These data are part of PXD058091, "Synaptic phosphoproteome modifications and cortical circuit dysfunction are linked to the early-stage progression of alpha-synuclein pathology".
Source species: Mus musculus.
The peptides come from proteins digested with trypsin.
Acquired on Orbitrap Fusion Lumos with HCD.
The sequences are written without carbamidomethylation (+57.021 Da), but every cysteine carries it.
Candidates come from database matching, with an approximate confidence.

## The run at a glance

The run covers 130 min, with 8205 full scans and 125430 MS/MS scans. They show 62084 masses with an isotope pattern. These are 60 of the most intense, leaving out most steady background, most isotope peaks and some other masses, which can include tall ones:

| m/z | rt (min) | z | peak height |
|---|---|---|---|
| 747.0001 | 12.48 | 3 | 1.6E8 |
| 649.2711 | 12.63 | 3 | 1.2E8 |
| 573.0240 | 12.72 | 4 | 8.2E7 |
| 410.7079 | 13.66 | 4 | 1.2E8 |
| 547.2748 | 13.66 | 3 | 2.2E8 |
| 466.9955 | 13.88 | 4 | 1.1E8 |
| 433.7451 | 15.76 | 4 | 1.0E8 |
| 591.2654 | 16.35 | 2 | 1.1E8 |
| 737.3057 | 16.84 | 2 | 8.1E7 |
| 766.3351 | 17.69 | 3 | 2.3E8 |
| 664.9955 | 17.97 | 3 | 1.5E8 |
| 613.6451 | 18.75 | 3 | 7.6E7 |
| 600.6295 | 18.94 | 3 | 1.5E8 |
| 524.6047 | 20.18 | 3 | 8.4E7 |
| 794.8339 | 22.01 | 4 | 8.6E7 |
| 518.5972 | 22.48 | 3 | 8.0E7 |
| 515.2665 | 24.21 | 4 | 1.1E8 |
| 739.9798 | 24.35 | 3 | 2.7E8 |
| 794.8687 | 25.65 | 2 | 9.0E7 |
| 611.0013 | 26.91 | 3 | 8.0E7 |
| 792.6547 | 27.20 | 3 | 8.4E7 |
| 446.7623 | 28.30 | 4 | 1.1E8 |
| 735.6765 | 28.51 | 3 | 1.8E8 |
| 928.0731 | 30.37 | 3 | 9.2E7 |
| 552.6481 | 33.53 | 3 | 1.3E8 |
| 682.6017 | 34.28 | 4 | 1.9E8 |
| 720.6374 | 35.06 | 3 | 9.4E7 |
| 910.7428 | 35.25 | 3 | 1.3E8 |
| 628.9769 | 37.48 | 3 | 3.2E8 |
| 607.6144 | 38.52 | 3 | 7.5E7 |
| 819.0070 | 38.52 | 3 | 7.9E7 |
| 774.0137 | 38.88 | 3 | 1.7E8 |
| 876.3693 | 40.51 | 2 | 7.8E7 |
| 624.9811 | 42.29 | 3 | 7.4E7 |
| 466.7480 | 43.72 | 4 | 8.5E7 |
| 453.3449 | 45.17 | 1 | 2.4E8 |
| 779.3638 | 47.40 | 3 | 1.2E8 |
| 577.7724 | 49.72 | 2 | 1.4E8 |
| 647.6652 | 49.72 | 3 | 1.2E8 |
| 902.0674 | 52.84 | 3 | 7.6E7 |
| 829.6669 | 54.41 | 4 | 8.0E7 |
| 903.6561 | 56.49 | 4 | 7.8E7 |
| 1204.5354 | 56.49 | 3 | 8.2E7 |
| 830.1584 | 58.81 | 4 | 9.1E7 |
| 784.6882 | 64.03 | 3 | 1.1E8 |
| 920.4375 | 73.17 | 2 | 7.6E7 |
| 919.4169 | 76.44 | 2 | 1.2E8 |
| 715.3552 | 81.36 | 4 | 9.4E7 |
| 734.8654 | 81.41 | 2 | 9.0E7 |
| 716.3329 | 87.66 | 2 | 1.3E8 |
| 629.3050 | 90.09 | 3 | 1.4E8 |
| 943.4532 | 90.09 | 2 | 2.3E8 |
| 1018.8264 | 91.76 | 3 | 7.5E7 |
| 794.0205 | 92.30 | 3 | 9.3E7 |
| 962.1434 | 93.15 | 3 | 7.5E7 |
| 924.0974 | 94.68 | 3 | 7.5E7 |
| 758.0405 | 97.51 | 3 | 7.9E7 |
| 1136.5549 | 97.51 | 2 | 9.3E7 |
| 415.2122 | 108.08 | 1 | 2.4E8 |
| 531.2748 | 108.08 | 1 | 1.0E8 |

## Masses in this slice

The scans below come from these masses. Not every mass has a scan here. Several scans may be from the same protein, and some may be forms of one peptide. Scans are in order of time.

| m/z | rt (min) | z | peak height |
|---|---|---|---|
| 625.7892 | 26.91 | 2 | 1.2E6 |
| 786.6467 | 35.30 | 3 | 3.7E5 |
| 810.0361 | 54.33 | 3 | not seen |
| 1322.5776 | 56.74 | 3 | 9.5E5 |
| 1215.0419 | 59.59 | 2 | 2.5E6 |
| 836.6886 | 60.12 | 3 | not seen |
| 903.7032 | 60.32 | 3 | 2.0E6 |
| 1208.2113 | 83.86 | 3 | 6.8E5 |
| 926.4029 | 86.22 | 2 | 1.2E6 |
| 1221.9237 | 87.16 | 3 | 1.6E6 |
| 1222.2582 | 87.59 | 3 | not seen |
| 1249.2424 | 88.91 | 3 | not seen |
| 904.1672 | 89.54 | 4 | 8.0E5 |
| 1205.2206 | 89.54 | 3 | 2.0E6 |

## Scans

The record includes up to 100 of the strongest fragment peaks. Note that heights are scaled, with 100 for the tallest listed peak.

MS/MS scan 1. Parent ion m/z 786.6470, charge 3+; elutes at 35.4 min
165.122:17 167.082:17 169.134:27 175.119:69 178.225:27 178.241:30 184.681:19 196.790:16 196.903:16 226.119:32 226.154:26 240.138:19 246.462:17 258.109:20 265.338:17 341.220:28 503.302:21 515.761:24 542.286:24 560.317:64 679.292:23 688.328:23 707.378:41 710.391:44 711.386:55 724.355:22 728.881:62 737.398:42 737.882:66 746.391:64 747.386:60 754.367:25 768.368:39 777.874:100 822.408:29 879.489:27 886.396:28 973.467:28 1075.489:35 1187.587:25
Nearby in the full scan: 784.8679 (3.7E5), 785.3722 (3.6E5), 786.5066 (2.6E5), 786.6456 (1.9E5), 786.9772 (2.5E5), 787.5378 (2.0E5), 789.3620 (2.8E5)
Fragment ions: y1 175.119; y4 503.302; y5 560.317; y6 707.378; y7 822.408; b7 886.396
Suggested sequence: QREQQDTAES[Phospho]S[Phospho]DDFGSQLR at M+1, probability 0.80; anything else, probability 0.20

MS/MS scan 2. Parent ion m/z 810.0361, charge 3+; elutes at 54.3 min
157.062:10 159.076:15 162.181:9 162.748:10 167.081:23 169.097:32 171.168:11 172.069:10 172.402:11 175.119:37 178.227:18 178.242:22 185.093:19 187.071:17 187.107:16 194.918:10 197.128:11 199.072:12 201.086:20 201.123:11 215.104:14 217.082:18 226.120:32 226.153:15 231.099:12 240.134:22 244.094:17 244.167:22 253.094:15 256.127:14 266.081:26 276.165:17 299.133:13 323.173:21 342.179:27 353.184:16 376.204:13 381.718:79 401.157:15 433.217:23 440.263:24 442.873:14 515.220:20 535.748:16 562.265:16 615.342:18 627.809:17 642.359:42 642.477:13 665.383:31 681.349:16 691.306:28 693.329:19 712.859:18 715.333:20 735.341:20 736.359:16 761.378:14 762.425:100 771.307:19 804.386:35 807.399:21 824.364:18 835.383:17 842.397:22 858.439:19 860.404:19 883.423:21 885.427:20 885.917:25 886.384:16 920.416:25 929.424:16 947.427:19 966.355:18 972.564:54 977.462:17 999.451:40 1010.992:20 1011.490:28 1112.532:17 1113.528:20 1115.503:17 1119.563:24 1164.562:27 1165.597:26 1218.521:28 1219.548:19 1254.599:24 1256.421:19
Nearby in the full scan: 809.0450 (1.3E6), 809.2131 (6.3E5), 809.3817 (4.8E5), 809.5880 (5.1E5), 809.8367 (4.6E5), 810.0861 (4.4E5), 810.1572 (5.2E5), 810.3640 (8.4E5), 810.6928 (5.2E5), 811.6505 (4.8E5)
Fragment ions: y1 175.119; y4 440.263; y6 665.383; y7 762.425; y7^2 381.718; y9 972.564; b2 253.094; b4 515.220
Suggested sequence: HDYVEDSSEGGLS[Phospho]PLPPQPPAR, probability 0.25; HDY[Phospho]VEDSSEGGLSPLPPQPPAR, probability 0.25; HDYVEDS[Phospho]SEGGLSPLPPQPPAR, probability 0.20; HDYVEDSS[Phospho]EGGLSPLPPQPPAR, probability 0.15
The site of the modification is ambiguous.

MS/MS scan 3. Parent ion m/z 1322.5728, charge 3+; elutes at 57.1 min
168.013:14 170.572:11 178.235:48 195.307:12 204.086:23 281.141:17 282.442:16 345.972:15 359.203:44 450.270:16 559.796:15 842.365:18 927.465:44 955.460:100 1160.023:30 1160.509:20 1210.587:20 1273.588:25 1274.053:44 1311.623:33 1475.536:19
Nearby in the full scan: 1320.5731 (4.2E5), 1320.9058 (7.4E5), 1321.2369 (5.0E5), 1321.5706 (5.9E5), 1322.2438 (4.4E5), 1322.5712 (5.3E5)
Fragment ions: y3 359.203; y13 1475.536; b8 842.365; b9 955.460; b12 1210.587; b13 1311.623; a9 927.465
Suggested sequence: SRGEHSSTLPASTPSYTSGTSPTSLSSLEEDSDSS[Phospho]PSR at M+1, probability 0.40; SRGEHSSTLPASTPSYTSGTSPTSLSSLEEDS[Phospho]DSSPSR at M+1, probability 0.05; anything else, probability 0.55
The site of the modification is ambiguous.

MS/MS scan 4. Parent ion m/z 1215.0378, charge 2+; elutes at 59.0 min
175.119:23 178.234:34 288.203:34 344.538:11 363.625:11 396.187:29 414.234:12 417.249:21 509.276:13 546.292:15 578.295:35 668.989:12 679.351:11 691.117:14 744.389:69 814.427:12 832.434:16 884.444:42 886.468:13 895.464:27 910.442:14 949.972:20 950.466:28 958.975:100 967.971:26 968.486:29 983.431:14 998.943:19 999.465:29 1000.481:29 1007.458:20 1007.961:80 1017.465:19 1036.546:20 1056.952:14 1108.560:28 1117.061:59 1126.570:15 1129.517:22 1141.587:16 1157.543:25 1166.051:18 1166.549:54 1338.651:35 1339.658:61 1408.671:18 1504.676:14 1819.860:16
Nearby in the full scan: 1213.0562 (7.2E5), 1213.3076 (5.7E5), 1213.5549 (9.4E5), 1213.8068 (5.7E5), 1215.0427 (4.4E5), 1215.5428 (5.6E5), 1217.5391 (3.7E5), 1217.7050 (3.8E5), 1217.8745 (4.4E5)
Fragment ions: y1 175.119; y2 288.203; y3 417.249; y4 546.292; y6 744.389; b4 414.234; y8-H3PO4 884.444; y9-H3PO4 999.465; y12-H3PO4 1338.651; y18-H3PO4^2 1007.458; int PPSN 396.187; int PPSNL 509.276; y18-H3PO4^2 13C 1007.961; y12-H3PO4 13C 1339.658
Suggested sequence: SKTPPSNLS[Phospho]PIEDAS[Phospho]PTEELR at M+1, probability 0.70; SKTPPS[Phospho]NLSPIEDAS[Phospho]PTEELR at M+1, probability 0.15; anything else, probability 0.15
The site of the modification is ambiguous.

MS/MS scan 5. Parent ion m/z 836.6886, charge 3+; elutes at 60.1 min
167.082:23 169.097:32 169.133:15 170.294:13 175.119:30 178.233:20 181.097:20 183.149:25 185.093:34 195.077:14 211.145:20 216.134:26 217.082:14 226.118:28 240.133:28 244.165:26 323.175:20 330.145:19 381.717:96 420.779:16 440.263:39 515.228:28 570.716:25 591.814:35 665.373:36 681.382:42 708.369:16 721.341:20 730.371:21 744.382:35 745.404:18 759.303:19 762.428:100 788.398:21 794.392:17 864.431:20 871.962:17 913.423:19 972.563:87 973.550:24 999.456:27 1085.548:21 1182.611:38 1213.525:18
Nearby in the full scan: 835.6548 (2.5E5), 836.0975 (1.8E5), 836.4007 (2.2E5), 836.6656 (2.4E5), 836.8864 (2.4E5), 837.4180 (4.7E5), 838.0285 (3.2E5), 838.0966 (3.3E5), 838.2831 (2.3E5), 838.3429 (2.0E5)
Fragment ions: y1 175.119; y4 440.263; y6 665.373; y7 762.428; y7^2 381.717; y9 972.563; b4 515.228; b6 759.303; y7-NH3 745.404
Suggested sequence: HDYVEDS[Phospho]SEGGLS[Phospho]PLPPQPPAR, probability 0.45; HDYVEDSS[Phospho]EGGLS[Phospho]PLPPQPPAR, probability 0.40; anything else, probability 0.15
The site of the modification is ambiguous.

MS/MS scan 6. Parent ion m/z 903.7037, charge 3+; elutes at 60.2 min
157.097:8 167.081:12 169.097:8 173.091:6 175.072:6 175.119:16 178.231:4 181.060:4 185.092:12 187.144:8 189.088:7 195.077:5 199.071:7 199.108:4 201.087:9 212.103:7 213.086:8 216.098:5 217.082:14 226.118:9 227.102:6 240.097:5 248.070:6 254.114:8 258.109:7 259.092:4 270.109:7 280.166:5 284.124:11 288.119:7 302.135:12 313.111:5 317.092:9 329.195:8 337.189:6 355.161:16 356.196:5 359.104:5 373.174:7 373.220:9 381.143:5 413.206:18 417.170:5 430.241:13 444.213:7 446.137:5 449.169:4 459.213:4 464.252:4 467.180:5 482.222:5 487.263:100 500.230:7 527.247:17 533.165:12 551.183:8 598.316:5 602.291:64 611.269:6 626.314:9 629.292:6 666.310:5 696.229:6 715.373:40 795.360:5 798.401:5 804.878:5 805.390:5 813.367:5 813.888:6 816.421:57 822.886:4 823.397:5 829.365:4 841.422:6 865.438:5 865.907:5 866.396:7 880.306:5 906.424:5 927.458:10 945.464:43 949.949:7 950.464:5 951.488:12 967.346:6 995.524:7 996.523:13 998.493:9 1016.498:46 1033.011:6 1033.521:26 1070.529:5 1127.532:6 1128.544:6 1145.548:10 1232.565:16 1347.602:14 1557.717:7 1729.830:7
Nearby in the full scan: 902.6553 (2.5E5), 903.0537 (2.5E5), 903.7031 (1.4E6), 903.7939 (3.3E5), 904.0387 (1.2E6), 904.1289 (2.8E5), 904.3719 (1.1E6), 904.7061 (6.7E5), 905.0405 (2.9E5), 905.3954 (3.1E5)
Fragment ions: y1 175.119; y3 373.220; y4 430.241; y5 487.263; y6 602.291; y7 715.373; y8 816.421; y9 945.464; y10 1016.498; y11 1145.548; y12 1232.565; y13 1347.602; y16^2 822.886; y17^2 866.396; b2 175.072; b5 551.183; y3-NH3 356.196; y9-H2O 927.458; y10-H2O 998.493; y11-H2O 1127.532; y16-H2O^2 813.888; y18-NH3^2 906.424; b3-H2O 317.092; b5-H2O 533.165; b6-H2O 696.229; b8-H3PO4 880.306; b9-H3PO4 967.346; int PS-CO 157.097; int PS-H2O 167.081; int EA-CO 173.091; int PS 185.092; int SE-CO 189.088; int SE-H2O 199.071; int PT 199.108; int EA 201.087; int GGP 212.103; int SE 217.082; int SC 248.070; int SEA-H2O 270.109; int AET-H2O 284.124; int SEA 288.119; int AET 302.135; int PSLD 413.206; y11-H2O 13C 1128.544
Suggested sequence: SSCSEYS[Phospho]PSPSLDSEAETLDGGPTR, probability 0.55; SSCSEYSPSPS[Phospho]LDSEAETLDGGPTR, probability 0.25; SSCSEYSPS[Phospho]PSLDSEAETLDGGPTR, probability 0.10; SSCS[Phospho]EYSPSPSLDSEAETLDGGPTR, probability 0.05
The site of the modification is ambiguous.

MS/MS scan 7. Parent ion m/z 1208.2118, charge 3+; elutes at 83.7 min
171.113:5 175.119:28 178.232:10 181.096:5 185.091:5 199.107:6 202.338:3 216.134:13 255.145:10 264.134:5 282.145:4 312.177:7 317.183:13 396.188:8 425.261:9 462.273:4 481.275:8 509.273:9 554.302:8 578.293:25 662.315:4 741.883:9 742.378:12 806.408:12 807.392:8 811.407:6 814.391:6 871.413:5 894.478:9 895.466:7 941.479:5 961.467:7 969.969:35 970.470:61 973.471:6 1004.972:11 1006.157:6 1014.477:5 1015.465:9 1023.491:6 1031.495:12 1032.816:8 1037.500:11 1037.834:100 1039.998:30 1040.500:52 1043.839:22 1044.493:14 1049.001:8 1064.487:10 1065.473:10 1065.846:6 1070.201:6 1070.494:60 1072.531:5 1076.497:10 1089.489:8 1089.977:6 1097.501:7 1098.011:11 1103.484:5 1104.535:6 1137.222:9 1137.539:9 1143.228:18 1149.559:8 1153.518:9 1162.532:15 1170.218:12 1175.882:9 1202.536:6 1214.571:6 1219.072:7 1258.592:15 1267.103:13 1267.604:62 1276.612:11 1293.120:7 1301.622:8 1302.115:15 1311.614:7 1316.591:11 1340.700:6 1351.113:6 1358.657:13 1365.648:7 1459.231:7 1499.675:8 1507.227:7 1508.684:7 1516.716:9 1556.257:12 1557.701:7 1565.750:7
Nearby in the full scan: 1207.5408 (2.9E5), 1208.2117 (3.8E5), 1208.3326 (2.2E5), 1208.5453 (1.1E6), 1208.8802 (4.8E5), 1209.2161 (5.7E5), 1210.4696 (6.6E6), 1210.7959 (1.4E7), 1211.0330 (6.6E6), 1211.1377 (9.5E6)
Fragment ions: y1 175.119; y2 312.177; y3 425.261; y4 554.302; y6 814.391; y8 1014.477; y12^2 741.883; y13^2 806.408; y16^2 969.969; b2 216.134; b3 317.183; b10 1089.489; y16-NH3^2 961.467; y18-H3PO4^2 1039.998; y19-H3PO4^2 1097.501; y22-H3PO4^2 1267.103; b2-NH3 199.107; b9-H3PO4 894.478; b14-H2O 1499.675; precursor-NH3^3 1202.536; int PPS-H2O 264.134; int PPS 282.145; int PPSN 396.188; int PPSNL 509.273; y12^2 13C 742.378; y16^2 13C 970.470; y18-H3PO4^2 13C 1040.500; y19-H3PO4^2 13C 1098.011
Suggested sequence: SKTPPSNLS[Phospho]PIEDAS[Phospho]PTEELRQAAEMEELHR, probability 0.75; SKTPPS[Phospho]NLSPIEDAS[Phospho]PTEELRQAAEMEELHR, probability 0.20
The site of the modification is ambiguous.

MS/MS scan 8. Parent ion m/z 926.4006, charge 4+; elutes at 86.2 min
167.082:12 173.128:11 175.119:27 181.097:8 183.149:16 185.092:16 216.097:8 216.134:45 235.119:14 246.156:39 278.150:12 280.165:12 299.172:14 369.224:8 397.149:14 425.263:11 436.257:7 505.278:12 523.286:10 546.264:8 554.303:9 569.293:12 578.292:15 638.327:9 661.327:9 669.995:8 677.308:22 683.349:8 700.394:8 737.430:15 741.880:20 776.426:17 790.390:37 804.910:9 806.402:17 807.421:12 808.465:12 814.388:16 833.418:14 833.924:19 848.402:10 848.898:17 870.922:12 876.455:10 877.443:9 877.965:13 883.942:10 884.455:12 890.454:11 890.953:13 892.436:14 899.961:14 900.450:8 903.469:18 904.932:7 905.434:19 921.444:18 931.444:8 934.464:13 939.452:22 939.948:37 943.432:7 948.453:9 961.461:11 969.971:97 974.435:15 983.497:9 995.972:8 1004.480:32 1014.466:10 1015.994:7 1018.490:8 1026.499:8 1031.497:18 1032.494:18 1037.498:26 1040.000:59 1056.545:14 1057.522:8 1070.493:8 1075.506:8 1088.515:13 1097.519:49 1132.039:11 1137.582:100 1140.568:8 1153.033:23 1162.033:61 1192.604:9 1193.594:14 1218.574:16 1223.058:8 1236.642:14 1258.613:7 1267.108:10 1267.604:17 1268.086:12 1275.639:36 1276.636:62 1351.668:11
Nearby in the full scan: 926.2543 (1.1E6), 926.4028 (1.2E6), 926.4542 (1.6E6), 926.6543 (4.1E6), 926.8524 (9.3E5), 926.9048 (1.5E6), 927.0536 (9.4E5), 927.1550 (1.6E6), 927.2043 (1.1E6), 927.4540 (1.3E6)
Fragment ions: y1 175.119; y3 425.263; y4 554.303; y5 683.349; y6 814.388; y7 943.432; y8 1014.466; y12^2 741.880; y13^2 806.402; y14^2 870.922; y15^2 921.444; y16^2 969.971; b2 216.134; b3 397.149; y11-H2O 1351.668; y16-NH3^2 961.461; y17-H3PO4^2 1004.480; y18-H3PO4^2 1040.000; y19-H3PO4^2 1097.519; y20-H3PO4^2 1162.033; y21-H3PO4^2 1218.574; y22-H3PO4^2 1267.108; b3-H3PO4 299.172; b9-H3PO4 974.435; y22-H3PO4^2 13C 1267.604
Suggested sequence: SKT[Phospho]PPSNLS[Phospho]PIEDAS[Phospho]PTEELRQAAEMEELHR, probability 0.80; SKT[Phospho]PPS[Phospho]NLSPIEDAS[Phospho]PTEELRQAAEMEELHR, probability 0.15
The site of the modification is ambiguous.

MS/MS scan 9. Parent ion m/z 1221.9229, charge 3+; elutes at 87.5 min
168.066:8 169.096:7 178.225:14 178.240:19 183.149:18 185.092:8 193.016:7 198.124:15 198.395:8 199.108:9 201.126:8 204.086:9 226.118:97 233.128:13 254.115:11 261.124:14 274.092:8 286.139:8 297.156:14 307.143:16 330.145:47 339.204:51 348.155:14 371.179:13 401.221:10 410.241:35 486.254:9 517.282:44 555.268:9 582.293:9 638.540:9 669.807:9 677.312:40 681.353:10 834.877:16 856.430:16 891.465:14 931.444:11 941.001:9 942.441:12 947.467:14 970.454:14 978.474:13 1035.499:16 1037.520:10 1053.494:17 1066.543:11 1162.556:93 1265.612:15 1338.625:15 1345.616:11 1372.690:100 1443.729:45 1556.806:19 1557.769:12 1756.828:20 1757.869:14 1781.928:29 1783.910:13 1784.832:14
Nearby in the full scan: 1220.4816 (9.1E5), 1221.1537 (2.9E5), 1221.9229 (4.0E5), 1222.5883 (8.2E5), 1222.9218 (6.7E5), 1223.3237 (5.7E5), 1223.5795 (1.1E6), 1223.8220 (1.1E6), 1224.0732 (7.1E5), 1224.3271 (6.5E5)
Fragment ions: y2 307.143; y4 517.282; y5 677.312; y8 978.474; y10 1162.556; y12 1372.690; y13 1443.729; y14 1556.806; y16 1781.928; y16^2 891.465; y17^2 941.001; b2 185.092; b10 970.454; b3-H2O 254.115; b11-H3PO4 1053.494; b14-H3PO4 1338.625; b18-H3PO4 1784.832; int AP 169.096; int PQ-CO 198.124; int PT 199.108; int PQ 226.118; int PY-CO 233.128; int PY 261.124; int PTS 286.139; int SPY-H2O 330.145; int PQI 339.204; int SPY 348.155; int PQIA 410.241; int PSSTL 486.254
Suggested sequence: SPSVSPDRGST[Phospho]PTSPYSVPQIAPLPSSTLCPICK, probability 0.35; SPSVSPDRGSTPTS[Phospho]PYSVPQIAPLPSSTLCPICK, probability 0.20; SPSVS[Phospho]PDRGSTPTSPYSVPQIAPLPSSTLCPICK, probability 0.20; anything else, probability 0.25
The site of the modification is ambiguous.

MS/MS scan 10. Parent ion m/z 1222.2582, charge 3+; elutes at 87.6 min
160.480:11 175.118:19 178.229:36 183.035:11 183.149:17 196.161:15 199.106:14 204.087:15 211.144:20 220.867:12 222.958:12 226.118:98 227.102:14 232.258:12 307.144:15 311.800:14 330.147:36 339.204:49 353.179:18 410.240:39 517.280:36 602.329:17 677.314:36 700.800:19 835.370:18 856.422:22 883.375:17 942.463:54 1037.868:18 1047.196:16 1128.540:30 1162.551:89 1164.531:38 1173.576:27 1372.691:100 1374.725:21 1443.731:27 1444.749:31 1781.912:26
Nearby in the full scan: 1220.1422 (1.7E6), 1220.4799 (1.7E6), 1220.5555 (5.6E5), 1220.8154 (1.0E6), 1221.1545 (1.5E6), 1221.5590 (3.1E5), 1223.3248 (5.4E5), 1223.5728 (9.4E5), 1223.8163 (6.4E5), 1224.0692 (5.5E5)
Fragment ions: y2 307.144; y4 517.280; y5 677.314; y10 1162.551; y12 1372.691; y13 1443.731; y16 1781.912; b4-H3PO4 353.179; b17-H2O^2 883.375; int PQI 339.204; int PQIA 410.240
Suggested sequence: S[Phospho]PSVSPDRGSTPTSPYSVPQIAPLPSSTLCPICK at M+1, probability 0.25; SPSVS[Phospho]PDRGSTPTSPYSVPQIAPLPSSTLCPICK at M+1, probability 0.10; SPSVSPDRGSTPTS[Phospho]PYSVPQIAPLPSSTLCPICK at M+1, probability 0.10; SPSVSPDRGST[Phospho]PTSPYSVPQIAPLPSSTLCPICK at M+1, probability 0.05; anything else, probability 0.50
The site of the modification is ambiguous.

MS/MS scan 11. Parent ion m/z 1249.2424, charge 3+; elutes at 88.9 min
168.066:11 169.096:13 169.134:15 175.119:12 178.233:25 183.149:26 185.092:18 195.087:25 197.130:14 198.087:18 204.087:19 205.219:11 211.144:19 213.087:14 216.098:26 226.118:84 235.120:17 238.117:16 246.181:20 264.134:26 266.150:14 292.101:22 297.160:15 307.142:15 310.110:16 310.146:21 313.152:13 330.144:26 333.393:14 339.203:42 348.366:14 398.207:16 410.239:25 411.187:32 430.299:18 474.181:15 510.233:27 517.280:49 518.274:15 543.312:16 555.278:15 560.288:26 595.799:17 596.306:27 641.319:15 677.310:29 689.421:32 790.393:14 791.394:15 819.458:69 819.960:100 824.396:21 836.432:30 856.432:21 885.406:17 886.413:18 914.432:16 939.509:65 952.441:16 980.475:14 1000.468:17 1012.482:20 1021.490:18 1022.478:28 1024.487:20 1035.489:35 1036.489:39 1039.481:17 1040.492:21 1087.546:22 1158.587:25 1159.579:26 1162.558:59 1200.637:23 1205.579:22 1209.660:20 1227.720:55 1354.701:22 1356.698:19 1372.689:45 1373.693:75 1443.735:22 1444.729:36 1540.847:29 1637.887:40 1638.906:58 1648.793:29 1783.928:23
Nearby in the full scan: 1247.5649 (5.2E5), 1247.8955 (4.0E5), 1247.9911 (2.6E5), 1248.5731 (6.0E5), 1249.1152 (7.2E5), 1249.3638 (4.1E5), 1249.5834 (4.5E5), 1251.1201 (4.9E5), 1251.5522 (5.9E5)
Fragment ions: y2 307.142; y4 517.280; y5 677.310; y6 790.393; y10 1162.558; y12 1372.689; y13 1443.735; b2 185.092; b10-H3PO4 952.441; y6 13C 791.394; y12 13C 1373.693; y13 13C 1444.729
Suggested sequence: SPSVS[Phospho]PDRGST[Phospho]PTSPYSVPQIAPLPSSTLCPICK at M+2, probability 0.30; SPSVS[Phospho]PDRGSTPTS[Phospho]PYSVPQIAPLPSSTLCPICK at M+2, probability 0.20; SPSVS[Phospho]PDRGSTPTSPYS[Phospho]VPQIAPLPSSTLCPICK at M+2, probability 0.05; SPS[Phospho]VSPDRGST[Phospho]PTSPYSVPQIAPLPSSTLCPICK at M+2, probability 0.05; anything else, probability 0.40
The site of the modification is ambiguous.

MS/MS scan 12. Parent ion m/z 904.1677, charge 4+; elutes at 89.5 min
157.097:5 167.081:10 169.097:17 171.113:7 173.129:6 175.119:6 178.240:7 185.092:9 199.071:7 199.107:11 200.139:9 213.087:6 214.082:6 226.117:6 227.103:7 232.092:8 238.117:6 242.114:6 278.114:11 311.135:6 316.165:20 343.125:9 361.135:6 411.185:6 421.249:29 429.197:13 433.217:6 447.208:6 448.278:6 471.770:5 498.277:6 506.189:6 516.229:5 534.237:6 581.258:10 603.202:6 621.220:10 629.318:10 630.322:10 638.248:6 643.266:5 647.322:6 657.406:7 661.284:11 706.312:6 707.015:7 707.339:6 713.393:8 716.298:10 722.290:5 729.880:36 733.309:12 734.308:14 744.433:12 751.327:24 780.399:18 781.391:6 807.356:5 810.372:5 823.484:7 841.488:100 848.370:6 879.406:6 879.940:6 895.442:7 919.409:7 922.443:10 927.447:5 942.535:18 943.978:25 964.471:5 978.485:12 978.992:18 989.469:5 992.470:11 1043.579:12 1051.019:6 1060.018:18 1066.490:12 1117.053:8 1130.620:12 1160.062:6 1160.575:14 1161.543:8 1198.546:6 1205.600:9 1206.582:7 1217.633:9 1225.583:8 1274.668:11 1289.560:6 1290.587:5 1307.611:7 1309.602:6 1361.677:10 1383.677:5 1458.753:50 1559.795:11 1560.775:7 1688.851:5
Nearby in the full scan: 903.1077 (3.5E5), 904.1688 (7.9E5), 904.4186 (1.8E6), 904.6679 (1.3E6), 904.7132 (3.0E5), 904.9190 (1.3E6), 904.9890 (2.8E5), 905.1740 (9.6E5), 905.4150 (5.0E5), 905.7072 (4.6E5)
Fragment ions: y6 657.406; y7 744.433; y8 841.488; y8^2 421.249; y9 942.535; y9^2 471.770; y10 1043.579; y11 1130.620; y12 1217.633; y13 1274.668; y14 1361.677; y15 1458.753; y15^2 729.880; y16 1559.795; y16^2 780.399; y17 1688.851; y18^2 895.442; y19^2 943.978; b3 232.092; b4 361.135; b6 638.248; b7 751.327; b8 848.370; b9 919.409; b10 1066.490; y8-H2O 823.484; y13-NH3^2 629.318; y20-H3PO4^2 978.485; y21-H3PO4^2 1060.018; y23-H3PO4^2 1160.062; y24-H3PO4^2 1225.583; b3-H2O 214.082; b4-H2O 343.125; b5-H2O 506.189; b6-NH3 621.220; b7-H2O 733.309; b7-NH3 734.308; int PS-CO 157.097; int PS-H2O 167.081; int PA 169.097; int PT-CO 171.113; int PS 185.092; int PT 199.107; int PSG 242.114; int YN 278.114; int PAF 316.165; int PTET 429.197; int PAFM 447.208; int PAFMS 534.237; int PAFMSL 647.322; y20-H3PO4^2 13C 978.992
Suggested sequence: SGSEYNLPAFMSLYS[Phospho]PTETPSGSSTTPSSGRPLK, probability 0.99

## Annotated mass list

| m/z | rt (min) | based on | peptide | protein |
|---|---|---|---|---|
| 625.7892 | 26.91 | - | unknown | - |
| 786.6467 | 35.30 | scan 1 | QREQQDTAES[Phospho]S[Phospho]DDFGSQLR at M+1 (uncertain) | Bsn, if the peptide is right |
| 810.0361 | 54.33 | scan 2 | HDYVEDSSEGGLS[Phospho]PLPPQPPAR (site uncertain) | Bsn |
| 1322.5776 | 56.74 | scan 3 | SRGEHSSTLPASTPSYTSGTSPTSLSSLEEDSDSS[Phospho]PSR at M+1 (only a guess) | Bsn, if the peptide is right |
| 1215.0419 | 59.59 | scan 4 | SKTPPSNLS[Phospho]PIEDAS[Phospho]PTEELR at M+1 (site uncertain) | Bsn |
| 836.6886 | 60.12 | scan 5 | HDYVEDS[Phospho]SEGGLS[Phospho]PLPPQPPAR (site uncertain) | Bsn |
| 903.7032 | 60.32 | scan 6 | SSCSEYS[Phospho]PSPSLDSEAETLDGGPTR (site uncertain) | Bsn |
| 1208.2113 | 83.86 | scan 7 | SKTPPSNLS[Phospho]PIEDAS[Phospho]PTEELRQAAEMEELHR (site uncertain) | Bsn |
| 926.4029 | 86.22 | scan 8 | SKT[Phospho]PPSNLS[Phospho]PIEDAS[Phospho]PTEELRQAAEMEELHR (site uncertain) | Bsn |
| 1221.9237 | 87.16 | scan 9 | SPSVSPDRGST[Phospho]PTSPYSVPQIAPLPSSTLCPICK (only a guess) | Bsn, if the peptide is right |
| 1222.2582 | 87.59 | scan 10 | S[Phospho]PSVSPDRGSTPTSPYSVPQIAPLPSSTLCPICK at M+1 (only a guess) | Bsn, if the peptide is right |
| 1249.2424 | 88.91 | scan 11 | SPSVS[Phospho]PDRGST[Phospho]PTSPYSVPQIAPLPSSTLCPICK at M+2 (only a guess) | Bsn, if the peptide is right |
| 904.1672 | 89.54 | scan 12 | SGSEYNLPAFMSLYS[Phospho]PTETPSGSSTTPSSGRPLK | Bsn |
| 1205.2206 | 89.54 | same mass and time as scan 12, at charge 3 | SGSEYNLPAFMSLYS[Phospho]PTETPSGSSTTPSSGRPLK | Bsn |

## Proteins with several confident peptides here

- Scans 2, 4, 5, 6, 7, 8 and 12: 5 peptides of Protein bassoon (Bsn, O88737). These scans cover residues 827-848, 1100-1155 and 1159-1192 of its 3942 residues. Scans 1, 3, 9, 10 and 11 may belong here too.